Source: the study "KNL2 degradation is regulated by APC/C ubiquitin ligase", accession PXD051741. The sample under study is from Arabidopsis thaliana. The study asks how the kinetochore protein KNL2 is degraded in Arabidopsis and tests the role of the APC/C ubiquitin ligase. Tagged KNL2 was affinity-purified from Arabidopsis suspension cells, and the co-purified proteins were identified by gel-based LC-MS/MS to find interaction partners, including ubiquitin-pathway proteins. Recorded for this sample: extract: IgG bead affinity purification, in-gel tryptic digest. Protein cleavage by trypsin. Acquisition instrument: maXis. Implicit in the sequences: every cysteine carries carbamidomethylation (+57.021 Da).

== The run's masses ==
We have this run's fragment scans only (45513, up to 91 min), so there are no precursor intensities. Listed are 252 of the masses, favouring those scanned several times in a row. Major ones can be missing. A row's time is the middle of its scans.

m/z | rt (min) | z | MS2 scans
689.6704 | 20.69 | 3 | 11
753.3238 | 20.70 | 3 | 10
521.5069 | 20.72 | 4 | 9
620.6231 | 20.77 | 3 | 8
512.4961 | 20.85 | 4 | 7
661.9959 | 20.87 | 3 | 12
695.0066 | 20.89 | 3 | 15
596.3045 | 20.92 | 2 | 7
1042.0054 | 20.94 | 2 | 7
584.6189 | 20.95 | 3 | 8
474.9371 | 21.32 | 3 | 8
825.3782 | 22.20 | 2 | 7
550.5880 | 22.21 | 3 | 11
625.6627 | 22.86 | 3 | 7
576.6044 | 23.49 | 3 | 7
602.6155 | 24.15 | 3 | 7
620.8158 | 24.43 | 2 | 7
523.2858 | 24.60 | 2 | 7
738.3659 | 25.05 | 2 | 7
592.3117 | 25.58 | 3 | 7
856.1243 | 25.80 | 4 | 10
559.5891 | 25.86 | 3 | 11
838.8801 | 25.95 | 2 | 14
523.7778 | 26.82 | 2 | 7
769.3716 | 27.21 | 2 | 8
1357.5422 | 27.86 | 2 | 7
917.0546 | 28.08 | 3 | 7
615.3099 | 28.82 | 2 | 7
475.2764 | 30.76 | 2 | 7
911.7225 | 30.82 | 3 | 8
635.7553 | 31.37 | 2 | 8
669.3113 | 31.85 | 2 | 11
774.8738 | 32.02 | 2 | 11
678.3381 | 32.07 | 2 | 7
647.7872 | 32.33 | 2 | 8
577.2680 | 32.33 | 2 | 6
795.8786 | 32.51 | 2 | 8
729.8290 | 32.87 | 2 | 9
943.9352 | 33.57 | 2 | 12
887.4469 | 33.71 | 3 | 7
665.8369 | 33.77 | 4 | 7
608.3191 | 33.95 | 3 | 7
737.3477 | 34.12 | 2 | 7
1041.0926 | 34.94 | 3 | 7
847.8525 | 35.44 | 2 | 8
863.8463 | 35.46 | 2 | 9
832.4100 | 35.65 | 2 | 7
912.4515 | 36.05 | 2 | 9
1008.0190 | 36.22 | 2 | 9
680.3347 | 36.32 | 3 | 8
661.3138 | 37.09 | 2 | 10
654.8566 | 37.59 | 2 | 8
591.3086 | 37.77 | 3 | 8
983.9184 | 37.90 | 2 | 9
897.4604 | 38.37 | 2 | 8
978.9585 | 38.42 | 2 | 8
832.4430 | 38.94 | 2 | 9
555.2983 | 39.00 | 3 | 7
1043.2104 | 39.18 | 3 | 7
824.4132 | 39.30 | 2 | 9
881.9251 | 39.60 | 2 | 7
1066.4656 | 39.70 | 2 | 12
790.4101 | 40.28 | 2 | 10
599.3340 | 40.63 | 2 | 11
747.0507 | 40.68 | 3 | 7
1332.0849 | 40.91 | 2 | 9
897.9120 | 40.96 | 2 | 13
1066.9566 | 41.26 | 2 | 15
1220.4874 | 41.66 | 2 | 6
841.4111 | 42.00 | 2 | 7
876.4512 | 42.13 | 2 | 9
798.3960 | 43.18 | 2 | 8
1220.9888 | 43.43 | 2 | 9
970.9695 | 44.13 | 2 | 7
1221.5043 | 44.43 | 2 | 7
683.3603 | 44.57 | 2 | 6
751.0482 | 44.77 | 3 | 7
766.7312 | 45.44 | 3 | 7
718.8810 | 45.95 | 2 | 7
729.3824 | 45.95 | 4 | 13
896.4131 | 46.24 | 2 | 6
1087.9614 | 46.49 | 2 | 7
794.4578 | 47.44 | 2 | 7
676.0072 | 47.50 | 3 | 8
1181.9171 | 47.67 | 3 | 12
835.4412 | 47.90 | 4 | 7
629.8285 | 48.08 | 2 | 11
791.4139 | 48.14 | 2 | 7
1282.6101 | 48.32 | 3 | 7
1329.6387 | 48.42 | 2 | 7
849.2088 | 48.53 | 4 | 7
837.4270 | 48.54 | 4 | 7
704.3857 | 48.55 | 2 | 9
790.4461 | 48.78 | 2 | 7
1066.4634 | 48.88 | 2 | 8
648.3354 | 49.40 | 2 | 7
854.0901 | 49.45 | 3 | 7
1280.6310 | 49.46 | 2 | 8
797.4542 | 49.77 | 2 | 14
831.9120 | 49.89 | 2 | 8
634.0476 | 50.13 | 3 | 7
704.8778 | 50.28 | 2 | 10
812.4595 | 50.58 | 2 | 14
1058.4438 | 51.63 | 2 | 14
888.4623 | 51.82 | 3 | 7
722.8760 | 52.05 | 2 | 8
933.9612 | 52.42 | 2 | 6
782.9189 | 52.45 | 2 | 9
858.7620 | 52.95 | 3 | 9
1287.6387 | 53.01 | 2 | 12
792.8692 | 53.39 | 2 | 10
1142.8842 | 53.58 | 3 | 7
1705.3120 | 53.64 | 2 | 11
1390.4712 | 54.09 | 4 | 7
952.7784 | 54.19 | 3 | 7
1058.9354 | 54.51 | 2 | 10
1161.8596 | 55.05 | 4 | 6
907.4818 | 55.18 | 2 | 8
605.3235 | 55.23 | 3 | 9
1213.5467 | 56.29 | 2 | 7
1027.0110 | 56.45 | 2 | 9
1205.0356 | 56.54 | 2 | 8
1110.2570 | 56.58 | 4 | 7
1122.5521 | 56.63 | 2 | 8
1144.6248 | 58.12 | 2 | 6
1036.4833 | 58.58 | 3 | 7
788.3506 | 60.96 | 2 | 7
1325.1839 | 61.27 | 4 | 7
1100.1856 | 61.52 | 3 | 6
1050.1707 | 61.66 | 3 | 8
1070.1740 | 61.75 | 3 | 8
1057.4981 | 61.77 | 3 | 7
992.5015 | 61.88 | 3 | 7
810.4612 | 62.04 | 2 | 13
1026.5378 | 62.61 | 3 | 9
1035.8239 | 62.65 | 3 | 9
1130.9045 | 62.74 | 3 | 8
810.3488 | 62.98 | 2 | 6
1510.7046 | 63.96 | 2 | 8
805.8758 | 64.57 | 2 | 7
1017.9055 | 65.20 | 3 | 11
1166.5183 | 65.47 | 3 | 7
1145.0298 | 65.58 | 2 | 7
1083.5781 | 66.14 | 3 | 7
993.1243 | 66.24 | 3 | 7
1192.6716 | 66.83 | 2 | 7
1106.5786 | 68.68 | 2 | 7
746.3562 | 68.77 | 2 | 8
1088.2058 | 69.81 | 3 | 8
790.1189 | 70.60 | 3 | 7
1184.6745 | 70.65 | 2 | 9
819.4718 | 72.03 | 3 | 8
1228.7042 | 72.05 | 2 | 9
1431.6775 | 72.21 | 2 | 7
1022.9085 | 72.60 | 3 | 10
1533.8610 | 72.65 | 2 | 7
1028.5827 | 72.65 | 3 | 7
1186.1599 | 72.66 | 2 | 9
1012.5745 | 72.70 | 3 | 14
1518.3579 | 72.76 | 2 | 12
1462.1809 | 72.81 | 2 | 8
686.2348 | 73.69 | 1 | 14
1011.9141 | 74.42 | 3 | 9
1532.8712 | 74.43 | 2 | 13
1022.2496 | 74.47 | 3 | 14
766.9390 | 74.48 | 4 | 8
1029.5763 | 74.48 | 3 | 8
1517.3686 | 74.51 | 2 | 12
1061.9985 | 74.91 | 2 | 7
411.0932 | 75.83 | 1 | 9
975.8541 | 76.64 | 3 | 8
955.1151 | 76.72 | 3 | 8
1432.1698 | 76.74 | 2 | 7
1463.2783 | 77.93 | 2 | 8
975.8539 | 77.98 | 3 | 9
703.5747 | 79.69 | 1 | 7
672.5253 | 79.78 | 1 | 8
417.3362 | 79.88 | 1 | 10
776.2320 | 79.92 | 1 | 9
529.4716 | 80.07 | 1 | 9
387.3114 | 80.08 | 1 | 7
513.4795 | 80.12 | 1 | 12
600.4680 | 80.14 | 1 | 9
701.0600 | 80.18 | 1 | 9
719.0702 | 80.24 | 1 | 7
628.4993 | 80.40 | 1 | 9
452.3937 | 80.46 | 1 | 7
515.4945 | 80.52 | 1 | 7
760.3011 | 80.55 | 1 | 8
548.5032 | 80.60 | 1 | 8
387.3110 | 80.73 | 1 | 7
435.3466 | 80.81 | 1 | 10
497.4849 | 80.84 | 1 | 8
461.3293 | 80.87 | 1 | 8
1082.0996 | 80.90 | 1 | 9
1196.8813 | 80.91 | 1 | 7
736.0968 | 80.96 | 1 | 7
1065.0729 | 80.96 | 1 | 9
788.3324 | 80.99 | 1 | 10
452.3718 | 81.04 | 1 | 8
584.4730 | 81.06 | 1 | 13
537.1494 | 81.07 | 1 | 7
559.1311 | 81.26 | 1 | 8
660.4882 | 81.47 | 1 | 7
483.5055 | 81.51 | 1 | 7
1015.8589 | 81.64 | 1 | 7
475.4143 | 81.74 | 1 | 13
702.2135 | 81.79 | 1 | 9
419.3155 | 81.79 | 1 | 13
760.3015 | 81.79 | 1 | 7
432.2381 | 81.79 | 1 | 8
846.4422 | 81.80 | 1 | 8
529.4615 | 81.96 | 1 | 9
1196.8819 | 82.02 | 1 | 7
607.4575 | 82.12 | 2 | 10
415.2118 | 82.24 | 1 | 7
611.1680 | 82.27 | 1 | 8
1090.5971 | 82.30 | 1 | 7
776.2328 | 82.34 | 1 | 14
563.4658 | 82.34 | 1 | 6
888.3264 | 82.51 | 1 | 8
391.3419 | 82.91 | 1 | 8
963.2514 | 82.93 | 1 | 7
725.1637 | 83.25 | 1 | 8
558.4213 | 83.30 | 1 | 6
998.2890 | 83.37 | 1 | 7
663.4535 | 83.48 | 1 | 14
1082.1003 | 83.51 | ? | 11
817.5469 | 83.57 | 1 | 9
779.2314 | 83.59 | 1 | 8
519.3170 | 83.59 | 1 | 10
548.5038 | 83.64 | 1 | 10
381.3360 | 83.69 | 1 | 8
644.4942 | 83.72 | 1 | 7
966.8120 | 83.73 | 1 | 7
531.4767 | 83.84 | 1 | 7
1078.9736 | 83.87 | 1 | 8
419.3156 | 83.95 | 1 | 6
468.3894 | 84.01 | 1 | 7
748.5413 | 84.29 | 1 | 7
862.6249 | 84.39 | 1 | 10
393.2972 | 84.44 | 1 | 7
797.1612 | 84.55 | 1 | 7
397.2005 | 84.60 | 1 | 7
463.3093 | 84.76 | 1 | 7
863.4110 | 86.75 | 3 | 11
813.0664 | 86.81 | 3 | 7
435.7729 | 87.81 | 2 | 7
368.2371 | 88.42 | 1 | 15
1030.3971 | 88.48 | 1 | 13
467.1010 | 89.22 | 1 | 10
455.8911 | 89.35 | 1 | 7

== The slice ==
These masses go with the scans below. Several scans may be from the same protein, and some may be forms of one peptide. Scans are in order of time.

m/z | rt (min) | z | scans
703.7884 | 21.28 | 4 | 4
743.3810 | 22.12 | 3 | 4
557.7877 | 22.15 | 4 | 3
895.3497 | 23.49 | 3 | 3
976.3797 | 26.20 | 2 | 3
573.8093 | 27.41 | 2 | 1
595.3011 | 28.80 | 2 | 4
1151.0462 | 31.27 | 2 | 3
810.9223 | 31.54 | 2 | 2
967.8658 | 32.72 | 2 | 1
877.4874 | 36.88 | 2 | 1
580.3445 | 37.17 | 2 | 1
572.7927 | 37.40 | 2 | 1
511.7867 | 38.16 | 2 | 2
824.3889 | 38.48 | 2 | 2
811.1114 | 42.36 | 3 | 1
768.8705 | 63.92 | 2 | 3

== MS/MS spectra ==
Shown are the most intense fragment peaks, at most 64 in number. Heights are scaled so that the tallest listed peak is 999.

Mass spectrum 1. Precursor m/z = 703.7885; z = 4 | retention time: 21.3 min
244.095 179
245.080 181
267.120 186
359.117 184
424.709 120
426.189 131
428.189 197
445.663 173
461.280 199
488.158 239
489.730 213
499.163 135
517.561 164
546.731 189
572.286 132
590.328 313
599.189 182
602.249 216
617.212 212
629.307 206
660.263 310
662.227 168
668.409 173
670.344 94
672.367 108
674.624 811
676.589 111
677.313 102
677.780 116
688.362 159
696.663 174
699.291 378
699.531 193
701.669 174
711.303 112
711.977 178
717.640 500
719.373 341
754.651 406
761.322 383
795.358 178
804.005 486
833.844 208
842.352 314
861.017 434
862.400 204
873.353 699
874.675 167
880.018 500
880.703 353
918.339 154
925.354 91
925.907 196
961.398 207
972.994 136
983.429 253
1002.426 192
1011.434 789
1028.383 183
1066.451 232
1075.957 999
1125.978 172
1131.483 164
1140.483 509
Sequence: SSGGDEEEGNVSDRGDEDEEEEASRK
Conf.: strong
Peak annotations:
359.117  int GGDE
424.709  y7++
461.280  y4
590.328  y5
602.249  y10-H2O++
660.263  y11-NH3++
662.227  b7
674.624  y18+++
699.291  precursor-H2O++++
699.531  precursor-NH3++++
717.640  y19+++
719.373  y6
861.017  y23+++
880.018  y24+++
918.339  b18++
925.907  y16++
1002.426  y18-H2O++
1011.434  y18++
1075.957  y19++
1131.483  y20-H2O++
1140.483  y20++

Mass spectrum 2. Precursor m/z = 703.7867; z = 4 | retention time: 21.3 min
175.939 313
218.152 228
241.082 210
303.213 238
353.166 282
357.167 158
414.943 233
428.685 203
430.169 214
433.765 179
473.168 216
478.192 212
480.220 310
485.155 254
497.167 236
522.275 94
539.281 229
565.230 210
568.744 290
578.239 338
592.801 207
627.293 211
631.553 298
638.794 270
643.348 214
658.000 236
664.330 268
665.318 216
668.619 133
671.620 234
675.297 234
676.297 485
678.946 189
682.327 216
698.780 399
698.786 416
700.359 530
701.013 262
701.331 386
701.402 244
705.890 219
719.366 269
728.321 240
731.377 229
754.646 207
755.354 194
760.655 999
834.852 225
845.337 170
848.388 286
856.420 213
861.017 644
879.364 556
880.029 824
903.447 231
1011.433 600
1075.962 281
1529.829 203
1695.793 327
Same precursor as scan 1 and at about the same time. Recurring here: scan 1's y6, y18++, y19++, y23+++ and y24+++.
Sequence: SSGGDEEEGNVSDRGDEDEEEEASRK
Conf.: strong
Peak annotations:
303.213  y2
480.220  y8-H2O++
719.366  y6
760.655  y20+++
861.017  y23+++
880.029  y24+++
1011.433  y18++
1075.962  y19++

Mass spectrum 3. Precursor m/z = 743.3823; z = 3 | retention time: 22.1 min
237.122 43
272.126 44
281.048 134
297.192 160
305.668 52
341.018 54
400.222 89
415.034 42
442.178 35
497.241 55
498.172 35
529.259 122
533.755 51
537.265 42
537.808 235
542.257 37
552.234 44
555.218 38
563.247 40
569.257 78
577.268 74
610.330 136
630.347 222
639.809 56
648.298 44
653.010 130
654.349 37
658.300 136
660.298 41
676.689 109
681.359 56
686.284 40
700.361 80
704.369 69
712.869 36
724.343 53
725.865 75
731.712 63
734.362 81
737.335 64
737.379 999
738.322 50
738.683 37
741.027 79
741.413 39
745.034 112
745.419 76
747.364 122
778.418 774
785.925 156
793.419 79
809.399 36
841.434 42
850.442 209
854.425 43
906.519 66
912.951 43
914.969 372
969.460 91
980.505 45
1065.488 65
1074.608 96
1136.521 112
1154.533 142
Sequence: EAAKEEPVDNAPAKPAPSGPPR
Conf.: very strong
Peak annotations:
272.126  b3
297.192  int PAK
305.668  y6++
400.222  b4
529.259  b5
537.808  y11++
542.257  b10++
569.257  b11-NH3++
610.330  y6
630.347  y13++
653.010  y19+++
658.300  b6
676.689  y20+++
681.359  y7
725.865  b14++
737.335  b7-H2O
737.379  precursor-H2O+++
738.322  b7-NH3
778.418  y8
785.925  y16++
841.434  y17-H2O++
850.442  y17++
854.425  b8
906.519  y9
914.969  y18++
969.460  b9
1065.488  b10-H2O
1074.608  y11
1136.521  b11-H2O
1154.533  b11

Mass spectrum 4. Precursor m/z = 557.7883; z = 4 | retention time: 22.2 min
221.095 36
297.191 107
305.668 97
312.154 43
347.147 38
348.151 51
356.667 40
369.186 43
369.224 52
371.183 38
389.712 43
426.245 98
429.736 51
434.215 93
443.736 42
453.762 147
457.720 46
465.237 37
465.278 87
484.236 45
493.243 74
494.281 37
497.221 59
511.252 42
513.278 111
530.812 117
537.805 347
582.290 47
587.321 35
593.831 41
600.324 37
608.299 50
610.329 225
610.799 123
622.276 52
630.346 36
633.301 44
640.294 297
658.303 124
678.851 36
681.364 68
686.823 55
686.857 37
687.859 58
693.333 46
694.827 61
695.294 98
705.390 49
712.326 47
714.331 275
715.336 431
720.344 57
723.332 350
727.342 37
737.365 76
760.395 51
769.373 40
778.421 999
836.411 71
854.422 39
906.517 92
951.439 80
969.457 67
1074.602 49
Same neutral mass as scan 3, in a different charge state and at about the same time. Recurring here: scan 3's y6, y6++, y7, y8, y9, y11, y11++ and y13++.
Sequence: EAAKEEPVDNAPAKPAPSGPPR
Conf.: very strong
Peak annotations:
297.191  int PAK
305.668  y6++
312.154  int PVD
369.224  y3
389.712  y8++
426.245  y4
453.762  y9++
465.278  int PAKPA
484.236  int KEEP
511.252  b5-H2O
513.278  y5
537.805  y11++
610.329  y6
630.346  y13++
640.294  b6-H2O
658.303  b6
678.851  y14-H2O++
681.364  y7
687.859  y14++
778.421  y8
836.411  b8-H2O
854.422  b8
906.517  y9
951.439  b9-H2O
969.457  b9
1074.602  y11

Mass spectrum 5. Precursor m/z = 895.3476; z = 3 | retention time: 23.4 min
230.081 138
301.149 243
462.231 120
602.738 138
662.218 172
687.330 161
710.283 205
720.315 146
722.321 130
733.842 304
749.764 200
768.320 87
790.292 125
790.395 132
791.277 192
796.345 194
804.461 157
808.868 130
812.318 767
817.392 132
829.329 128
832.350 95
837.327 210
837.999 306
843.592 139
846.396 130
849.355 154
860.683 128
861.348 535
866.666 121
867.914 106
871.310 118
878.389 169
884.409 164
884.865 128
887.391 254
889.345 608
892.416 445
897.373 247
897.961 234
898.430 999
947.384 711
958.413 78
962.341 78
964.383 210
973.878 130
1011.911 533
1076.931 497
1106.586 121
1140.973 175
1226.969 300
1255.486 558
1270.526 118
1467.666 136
Against scan 2, the neutral mass is about 128.10 Da lighter. Moved by the same mass, divided by the ion's charge: that scan's y18++ to 947.384 (y17++ here), y19++ to 1011.911 (y18++ here), y24+++ to 837.327 (y23+++ here).
Sequence: SSGGDEEEGNVSDRGDEDEEEEASR
Conf.: very strong
Peak annotations:
301.149  int NVS
462.231  y4
662.218  b7
710.283  b14++
720.315  y6
791.277  b8
812.318  y14++
837.327  y23+++
849.355  y7
889.345  precursor-H2O+++
947.384  y17++
962.341  b10
964.383  y8
1011.911  y18++
1140.973  y20++
1226.969  y22++

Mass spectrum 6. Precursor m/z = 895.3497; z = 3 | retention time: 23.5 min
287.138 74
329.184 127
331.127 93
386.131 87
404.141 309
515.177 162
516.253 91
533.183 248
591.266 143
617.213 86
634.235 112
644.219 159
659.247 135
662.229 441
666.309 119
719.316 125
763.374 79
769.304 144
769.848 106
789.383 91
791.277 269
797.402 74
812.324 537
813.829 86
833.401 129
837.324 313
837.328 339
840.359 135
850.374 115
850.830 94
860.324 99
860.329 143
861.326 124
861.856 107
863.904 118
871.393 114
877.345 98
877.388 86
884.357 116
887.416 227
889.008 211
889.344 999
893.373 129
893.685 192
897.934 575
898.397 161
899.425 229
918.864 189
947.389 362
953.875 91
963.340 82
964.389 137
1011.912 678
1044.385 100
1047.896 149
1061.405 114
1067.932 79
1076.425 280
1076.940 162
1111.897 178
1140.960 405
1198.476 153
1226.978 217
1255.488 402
Same precursor as scan 5 and at about the same time. The peaks in common include scan 5's b8, y8, y14++, y17++, y18++, y20++, y22++ and y23+++.
Sequence: SSGGDEEEGNVSDRGDEDEEEEASR
Conf.: very strong
Peak annotations:
287.138  y5-H2O++
386.131  b5-H2O
404.141  b5
515.177  b6-H2O
533.183  b6
591.266  y5
634.235  a7
644.219  b7-H2O
662.229  b7
791.277  b8
812.324  y14++
837.328  y23+++
861.856  y15++
889.344  precursor-H2O+++
918.864  y16++
947.389  y17++
964.389  y8
1011.912  y18++
1044.385  b11-NH3
1061.405  b11
1067.932  y19-NH3++
1076.425  y19++
1111.897  b21++
1140.960  y20++
1198.476  y21++
1226.978  y22++
1255.488  b24++

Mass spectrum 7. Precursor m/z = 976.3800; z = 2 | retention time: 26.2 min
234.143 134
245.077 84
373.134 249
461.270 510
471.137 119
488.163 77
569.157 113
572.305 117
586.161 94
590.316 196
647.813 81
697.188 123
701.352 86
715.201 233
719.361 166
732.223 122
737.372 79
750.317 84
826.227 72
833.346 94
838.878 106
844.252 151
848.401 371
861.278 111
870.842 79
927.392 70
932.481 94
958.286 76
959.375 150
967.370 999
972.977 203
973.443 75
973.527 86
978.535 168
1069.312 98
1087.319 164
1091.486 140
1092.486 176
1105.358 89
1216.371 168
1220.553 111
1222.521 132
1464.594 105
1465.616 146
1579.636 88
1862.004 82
Sequence: QDEDDEENEEEEGGLSK
Conf.: very strong
Peak annotations:
234.143  y2
245.077  int DE
373.134  b3
461.270  y5
471.137  b4-NH3
488.163  b4
572.305  y6-H2O
586.161  b5-NH3
590.316  y6
701.352  y7-H2O
715.201  b6-NH3
719.361  y7
732.223  b6
844.252  b7-NH3
848.401  y8
861.278  b7
958.286  b8-NH3
967.370  precursor-H2O++
1087.319  b9-NH3
1091.486  y10
1092.486  y10 13C
1216.371  b10-NH3
1464.594  y13
1579.636  y14

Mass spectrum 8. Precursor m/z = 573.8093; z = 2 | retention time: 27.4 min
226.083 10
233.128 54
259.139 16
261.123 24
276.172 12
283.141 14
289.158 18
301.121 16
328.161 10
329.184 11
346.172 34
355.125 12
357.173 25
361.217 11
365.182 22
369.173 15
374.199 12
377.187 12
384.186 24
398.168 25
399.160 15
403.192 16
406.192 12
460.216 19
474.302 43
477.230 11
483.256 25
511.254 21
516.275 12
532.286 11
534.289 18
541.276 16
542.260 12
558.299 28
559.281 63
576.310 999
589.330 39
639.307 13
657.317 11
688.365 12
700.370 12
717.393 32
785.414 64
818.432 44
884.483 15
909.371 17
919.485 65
Sequence: QVTTQDLVSR
Conf.: strong
Peak annotations:
329.184  b3
361.217  y3
474.302  y4
589.330  y5
700.370  y6-NH3
717.393  y6
818.432  y7
919.485  y8

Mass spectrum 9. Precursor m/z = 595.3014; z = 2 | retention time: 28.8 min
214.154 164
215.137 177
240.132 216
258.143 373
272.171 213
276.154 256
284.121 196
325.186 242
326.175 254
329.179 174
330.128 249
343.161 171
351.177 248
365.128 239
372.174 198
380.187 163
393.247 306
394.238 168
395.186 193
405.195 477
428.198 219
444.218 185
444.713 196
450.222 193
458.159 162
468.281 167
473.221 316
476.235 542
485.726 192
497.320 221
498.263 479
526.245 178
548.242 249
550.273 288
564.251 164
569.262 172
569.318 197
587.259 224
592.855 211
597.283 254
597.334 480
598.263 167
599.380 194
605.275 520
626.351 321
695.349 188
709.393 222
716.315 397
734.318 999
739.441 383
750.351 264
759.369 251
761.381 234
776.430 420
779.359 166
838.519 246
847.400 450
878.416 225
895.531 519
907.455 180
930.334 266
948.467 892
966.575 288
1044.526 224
Sequence: QLTLEEAEEK
Conf.: very strong
Peak annotations:
214.154  a2
258.143  y2-H2O
276.154  y2
325.186  b3-H2O
330.128  int EEA
372.174  int LEE
405.195  y3
473.221  int TLEE
476.235  y4
587.259  y5-H2O
605.275  y5
716.315  y6-H2O
734.318  y6
847.400  y7

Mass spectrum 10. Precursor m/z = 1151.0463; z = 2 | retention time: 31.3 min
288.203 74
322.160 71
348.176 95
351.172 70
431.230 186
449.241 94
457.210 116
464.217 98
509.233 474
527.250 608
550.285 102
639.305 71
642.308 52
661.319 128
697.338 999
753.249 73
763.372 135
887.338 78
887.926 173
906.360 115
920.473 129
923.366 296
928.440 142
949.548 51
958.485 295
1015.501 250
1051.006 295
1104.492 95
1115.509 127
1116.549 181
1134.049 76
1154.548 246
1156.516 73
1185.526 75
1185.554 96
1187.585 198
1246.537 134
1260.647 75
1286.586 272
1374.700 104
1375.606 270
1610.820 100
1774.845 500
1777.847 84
Sequence: AEPASAPASSSSAATGPVTEDEIR
Conf.: strong
Peak annotations:
288.203  y2
351.172  b4-H2O
509.233  b6-H2O
527.250  b6
661.319  y5
887.926  y18++
958.485  y8
1015.501  y9
1051.006  y22++
1115.509  y23++
1116.549  y10
1185.526  b14
1187.585  y11
1286.586  b15
1774.845  y18

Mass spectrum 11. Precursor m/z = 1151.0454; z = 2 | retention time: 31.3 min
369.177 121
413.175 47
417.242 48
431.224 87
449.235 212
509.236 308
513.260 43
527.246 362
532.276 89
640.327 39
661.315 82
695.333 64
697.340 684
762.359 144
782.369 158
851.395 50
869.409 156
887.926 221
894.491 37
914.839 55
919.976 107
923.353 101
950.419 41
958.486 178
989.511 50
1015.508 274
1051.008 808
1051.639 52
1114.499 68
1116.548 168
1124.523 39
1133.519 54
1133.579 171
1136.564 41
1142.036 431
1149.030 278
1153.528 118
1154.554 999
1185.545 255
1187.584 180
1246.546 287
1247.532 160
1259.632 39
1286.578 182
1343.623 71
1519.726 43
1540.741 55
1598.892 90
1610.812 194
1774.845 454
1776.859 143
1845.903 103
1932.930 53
The same precursor as scan 10 and at about the same time. Recurring here: that scan's y5, y8, y9, y10, y11, y18, y18++ and y22++.
Sequence: AEPASAPASSSSAATGPVTEDEIR
Conf.: very strong
Peak annotations:
369.177  b4
417.242  y3
509.236  b6-H2O
527.246  b6
532.276  y4
661.315  y5
695.333  b8
762.359  y6
782.369  b9
851.395  b10-H2O
869.409  b10
887.926  y18++
958.486  y8
1015.508  y9
1051.008  y22++
1114.499  b13
1116.548  y10
1142.036  precursor-H2O++
1185.545  b14
1187.584  y11
1286.578  b15
1343.623  b16
1519.726  y15
1774.845  y18
1845.903  y19
1932.930  y20

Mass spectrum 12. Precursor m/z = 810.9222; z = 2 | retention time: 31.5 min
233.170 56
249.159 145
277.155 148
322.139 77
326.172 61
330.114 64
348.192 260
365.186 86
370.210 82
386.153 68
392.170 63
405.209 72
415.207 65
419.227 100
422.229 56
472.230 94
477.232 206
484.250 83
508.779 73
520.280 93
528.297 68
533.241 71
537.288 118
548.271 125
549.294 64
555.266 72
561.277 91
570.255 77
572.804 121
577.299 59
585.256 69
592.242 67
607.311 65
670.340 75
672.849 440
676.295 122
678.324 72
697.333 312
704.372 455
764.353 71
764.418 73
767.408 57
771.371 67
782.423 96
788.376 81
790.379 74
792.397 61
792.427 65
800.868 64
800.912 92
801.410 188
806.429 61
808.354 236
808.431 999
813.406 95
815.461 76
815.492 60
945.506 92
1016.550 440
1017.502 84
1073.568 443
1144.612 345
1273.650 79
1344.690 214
Sequence: YIAEAGPSKPGLFDR
Conf.: very strong
Peak annotations:
249.159  a2
277.155  b2
348.192  b3
370.210  int GPSK
477.232  b4
508.779  y9++
520.280  a5
537.288  y10++
548.271  b5
572.804  y11++
672.849  y13++
704.372  y6
771.371  b8-H2O
1016.550  y9
1073.568  y10
1144.612  y11
1273.650  y12
1344.690  y13

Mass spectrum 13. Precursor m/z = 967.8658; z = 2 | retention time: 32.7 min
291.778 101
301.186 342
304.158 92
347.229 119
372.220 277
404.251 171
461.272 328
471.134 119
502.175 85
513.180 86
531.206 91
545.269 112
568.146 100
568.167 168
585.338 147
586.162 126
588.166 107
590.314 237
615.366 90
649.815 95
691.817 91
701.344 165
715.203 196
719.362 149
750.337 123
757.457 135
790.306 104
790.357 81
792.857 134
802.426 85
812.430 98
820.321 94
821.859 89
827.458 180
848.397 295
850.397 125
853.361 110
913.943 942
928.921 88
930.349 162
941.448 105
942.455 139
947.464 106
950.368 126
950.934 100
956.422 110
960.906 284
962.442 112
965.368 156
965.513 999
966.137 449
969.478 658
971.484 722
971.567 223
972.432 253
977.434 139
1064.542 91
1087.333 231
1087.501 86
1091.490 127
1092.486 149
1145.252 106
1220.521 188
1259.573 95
Relative to scan 7, this peptide measures about 17.03 Da lighter. Shared peaks include scan 7's y5, y6, y7, y8 and y10. Moved by the same mass: scan 7's b4 to 471.134, b6 to 715.203.
Sequence: (-17.03)-QDEDDEENEEEEGGLSK
Conf.: very strong
Peak annotations:
347.229  y3
404.251  y4
461.272  y5
471.134  b4
502.175  int EENE
568.146  b5-H2O
586.162  b5
590.314  y6
701.344  y7-H2O
715.203  b6
719.362  y7
790.306  y14++
848.397  y8
977.434  y9
1087.333  b9
1091.490  y10
1092.486  y10 13C
1220.521  y11

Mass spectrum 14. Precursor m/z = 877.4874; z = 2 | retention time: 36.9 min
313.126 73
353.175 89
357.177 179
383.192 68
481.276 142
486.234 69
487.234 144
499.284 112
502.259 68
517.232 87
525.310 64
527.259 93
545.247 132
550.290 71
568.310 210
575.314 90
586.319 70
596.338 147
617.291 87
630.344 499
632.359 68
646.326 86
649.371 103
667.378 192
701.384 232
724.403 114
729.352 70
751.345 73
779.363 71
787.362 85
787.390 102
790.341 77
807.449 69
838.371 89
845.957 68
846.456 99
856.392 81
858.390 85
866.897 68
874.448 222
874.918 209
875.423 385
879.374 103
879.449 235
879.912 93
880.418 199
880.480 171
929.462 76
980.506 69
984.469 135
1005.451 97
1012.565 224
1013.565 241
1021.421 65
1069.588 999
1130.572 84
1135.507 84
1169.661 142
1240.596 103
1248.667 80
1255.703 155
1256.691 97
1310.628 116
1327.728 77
Sequence: TIAAAASVGPTLAPGSIEK
Conf.: strong
Peak annotations:
481.276  b6-H2O
499.284  b6
568.310  b7-H2O
586.319  b7
630.344  y6
667.378  b8-H2O
701.384  y7
724.403  b9-H2O
1012.565  y10
1013.565  y10 13C
1069.588  y11
1255.703  y13

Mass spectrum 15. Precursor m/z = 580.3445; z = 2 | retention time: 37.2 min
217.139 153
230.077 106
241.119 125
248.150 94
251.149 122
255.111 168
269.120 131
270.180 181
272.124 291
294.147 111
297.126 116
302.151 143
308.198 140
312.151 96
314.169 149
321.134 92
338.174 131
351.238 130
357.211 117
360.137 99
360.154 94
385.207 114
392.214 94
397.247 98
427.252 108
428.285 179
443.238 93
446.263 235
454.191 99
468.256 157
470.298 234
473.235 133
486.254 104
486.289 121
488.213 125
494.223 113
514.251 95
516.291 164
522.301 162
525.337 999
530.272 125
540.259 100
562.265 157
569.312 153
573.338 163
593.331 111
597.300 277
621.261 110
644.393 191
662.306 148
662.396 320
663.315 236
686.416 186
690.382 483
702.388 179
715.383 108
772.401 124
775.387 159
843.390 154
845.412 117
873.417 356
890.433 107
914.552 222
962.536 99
Sequence: GDVILHPPLAK
Conf.: very strong
Peak annotations:
272.124  b3
357.211  a4
385.207  b4
428.285  y4
525.337  y5
662.396  y6

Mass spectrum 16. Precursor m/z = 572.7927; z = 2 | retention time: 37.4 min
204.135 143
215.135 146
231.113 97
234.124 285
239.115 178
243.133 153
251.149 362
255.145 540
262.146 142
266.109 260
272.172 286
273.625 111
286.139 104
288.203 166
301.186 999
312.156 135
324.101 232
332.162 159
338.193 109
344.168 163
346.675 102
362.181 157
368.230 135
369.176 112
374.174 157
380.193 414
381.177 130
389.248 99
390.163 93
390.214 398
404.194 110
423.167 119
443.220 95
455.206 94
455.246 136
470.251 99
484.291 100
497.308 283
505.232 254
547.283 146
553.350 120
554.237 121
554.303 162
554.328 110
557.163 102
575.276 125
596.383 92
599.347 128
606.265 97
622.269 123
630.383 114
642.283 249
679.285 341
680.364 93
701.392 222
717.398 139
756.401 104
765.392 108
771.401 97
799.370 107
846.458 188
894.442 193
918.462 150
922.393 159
Sequence: IHELFDWGK
Conf.: very strong
Peak annotations:
204.135  y2
251.149  b2
362.181  b3-H2O
380.193  b3
390.214  y3
765.392  y6
894.442  y7

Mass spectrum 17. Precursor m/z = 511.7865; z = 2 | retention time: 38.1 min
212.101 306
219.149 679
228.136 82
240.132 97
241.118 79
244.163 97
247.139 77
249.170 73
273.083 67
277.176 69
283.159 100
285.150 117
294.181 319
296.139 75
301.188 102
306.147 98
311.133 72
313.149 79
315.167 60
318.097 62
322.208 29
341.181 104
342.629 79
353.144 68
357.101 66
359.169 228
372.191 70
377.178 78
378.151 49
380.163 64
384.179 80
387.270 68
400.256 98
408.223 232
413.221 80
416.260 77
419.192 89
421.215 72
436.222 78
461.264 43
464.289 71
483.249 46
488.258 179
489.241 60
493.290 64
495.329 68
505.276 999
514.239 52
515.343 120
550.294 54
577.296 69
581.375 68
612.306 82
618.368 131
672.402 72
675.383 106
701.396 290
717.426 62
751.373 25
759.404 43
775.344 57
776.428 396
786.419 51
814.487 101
Sequence: FVTGLPNFK
Conf.: very strong
Peak annotations:
212.101  int PN
219.149  a2
294.181  y2
359.169  int PNF
408.223  y3
505.276  y4
675.383  y6
759.404  y7-NH3
776.428  y7

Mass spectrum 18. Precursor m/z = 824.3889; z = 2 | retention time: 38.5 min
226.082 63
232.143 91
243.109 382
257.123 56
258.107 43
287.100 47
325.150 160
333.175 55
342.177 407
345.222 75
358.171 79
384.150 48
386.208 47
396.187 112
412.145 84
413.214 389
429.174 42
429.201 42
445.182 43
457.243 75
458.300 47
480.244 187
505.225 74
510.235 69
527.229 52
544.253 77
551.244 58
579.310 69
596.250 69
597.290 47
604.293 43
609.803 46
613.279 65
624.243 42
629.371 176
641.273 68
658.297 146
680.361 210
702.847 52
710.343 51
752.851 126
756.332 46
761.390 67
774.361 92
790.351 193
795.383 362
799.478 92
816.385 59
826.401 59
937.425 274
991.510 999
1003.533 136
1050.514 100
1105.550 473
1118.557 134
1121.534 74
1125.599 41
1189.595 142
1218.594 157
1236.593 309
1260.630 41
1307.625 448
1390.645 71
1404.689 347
Sequence: AANN(+0.98)GPALFGEVDNEK as its M+1 isotope
Conf.: moderate
Lower-ranked matches: AAN(+0.98)NGPALFGEVDNEK as its M+1 isotope, very weak
Peak annotations under the best match:
257.123  b3
412.145  b5-NH3
429.174  b5
505.225  y4
604.293  y5
609.803  y11++
710.343  b8
752.851  y14++
790.351  y7
937.425  y8
1050.514  y9
1121.534  y10
1218.594  y11
1390.645  y13

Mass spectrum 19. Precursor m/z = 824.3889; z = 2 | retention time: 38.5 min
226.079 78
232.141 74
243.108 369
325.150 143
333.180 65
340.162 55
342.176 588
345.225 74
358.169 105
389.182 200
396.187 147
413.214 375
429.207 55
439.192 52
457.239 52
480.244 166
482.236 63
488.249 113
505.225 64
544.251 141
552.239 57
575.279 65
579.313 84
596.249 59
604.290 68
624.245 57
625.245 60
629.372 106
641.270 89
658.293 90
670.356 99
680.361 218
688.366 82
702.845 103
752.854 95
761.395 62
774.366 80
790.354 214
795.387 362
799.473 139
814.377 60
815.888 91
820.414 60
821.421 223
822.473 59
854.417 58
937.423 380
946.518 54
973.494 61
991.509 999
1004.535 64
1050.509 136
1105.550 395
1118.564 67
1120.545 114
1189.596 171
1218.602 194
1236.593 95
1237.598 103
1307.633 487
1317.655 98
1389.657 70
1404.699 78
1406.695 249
Sequence: AANN(+0.98)GPALFGEVDNEK as its M+1 isotope
Conf.: weak
Lower-ranked matches: AAN(+0.98)NGPALFGEVDNEK as its M+1 isotope, very weak
Peak annotations under the best match:
505.225  y4
604.290  y5
752.854  y14++
790.354  y7
937.423  y8
1050.509  y9
1218.602  y11

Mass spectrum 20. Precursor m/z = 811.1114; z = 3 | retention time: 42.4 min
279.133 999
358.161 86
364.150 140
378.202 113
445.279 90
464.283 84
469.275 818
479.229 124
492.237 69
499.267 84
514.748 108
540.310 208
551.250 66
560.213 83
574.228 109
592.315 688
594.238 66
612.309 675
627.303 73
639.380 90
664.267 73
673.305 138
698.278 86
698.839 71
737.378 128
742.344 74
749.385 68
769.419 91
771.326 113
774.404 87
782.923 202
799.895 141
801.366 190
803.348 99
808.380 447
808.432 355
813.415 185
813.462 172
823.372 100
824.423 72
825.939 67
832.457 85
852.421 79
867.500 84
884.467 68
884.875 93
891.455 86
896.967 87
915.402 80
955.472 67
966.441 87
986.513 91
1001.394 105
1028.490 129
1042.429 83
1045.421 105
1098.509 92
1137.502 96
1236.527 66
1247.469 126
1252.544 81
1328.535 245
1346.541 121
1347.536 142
Sequence: AAVAWEAGKPLVIEEVEVAPPQK
Conf.: strong
Peak annotations:
469.275  y4
499.267  b5
540.310  y5
639.380  y6
774.404  b15-NH3++
782.923  b15++
832.457  b16++
867.500  y8
884.467  b9
896.967  b17++

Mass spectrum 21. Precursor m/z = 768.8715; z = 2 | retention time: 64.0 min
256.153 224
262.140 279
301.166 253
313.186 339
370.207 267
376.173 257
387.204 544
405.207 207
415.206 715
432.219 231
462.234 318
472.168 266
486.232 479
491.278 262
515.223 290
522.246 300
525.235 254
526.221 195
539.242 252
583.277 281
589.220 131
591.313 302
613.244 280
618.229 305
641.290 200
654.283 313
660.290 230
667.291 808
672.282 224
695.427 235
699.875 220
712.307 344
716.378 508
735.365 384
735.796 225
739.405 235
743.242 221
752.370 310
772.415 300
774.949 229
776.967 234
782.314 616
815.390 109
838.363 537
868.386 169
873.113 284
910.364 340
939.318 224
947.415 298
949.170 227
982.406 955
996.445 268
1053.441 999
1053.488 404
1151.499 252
Sequence: LWSPGTSSSTM(+15.99)APAK
Conf.: very weak
Peak annotations:
387.204  b3
1053.488  y11
1151.499  b11

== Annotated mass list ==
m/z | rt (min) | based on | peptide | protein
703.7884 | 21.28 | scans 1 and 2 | SSGGDEEEGNVSDRGDEDEEEEASRK | RAP74
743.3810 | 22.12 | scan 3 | EAAKEEPVDNAPAKPAPSGPPR | RAP74
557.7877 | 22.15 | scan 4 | EAAKEEPVDNAPAKPAPSGPPR | RAP74
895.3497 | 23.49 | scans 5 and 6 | SSGGDEEEGNVSDRGDEDEEEEASR | RAP74
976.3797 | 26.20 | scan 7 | QDEDDEENEEEEGGLSK | RAP74
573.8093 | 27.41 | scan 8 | QVTTQDLVSR | RAP74
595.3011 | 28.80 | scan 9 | QLTLEEAEEK | RAP74
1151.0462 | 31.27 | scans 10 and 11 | AEPASAPASSSSAATGPVTEDEIR | RAP74
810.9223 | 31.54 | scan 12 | YIAEAGPSKPGLFDR | AAA+ ATPase domain-containing protein (A0A178VGE1)
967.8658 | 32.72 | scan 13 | (-17.03)-QDEDDEENEEEEGGLSK | RAP74
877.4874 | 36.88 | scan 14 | TIAAAASVGPTLAPGSIEK | TRF2/HOY1 PH-like domain-containing protein (A0A178V6Z0)
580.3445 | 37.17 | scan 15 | GDVILHPPLAK | AAA+ ATPase domain-containing protein (A0A178VGE1)
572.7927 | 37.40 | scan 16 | IHELFDWGK | AAA+ ATPase domain-containing protein (A0A178VGE1)
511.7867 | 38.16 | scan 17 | FVTGLPNFK | RAP74
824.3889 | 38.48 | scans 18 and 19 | AANN(+0.98)GPALFGEVDNEK as its M+1 isotope (uncertain) | RAP74
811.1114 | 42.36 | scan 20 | AAVAWEAGKPLVIEEVEVAPPQK | ADH1
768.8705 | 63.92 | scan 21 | LWSPGTSSSTM(+15.99)APAK (only a guess) | TRF2/HOY1 PH-like domain-containing protein (A0A178V6Z0), if the peptide is right

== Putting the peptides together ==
- Scans 1, 2, 3, 4, 5, 6, 7, 8, 9, 10, 11, 13, 17, 18 and 19: 9 peptides of Transcription initiation factor IIF subunit alpha (RAP74, Q9SU25). These scans cover residues 76-84, 168-177, 195-210, 226-251, 323-339, 383-404, 464-487 and 495-504 of its 649 residues.
- Scans 12, 15 and 16: 3 peptides of AAA+ ATPase domain-containing protein (AXX17_At3g02380, A0A178VGE1). These scans cover residues 357-367, 433-441 and 533-547 of its 628 residues.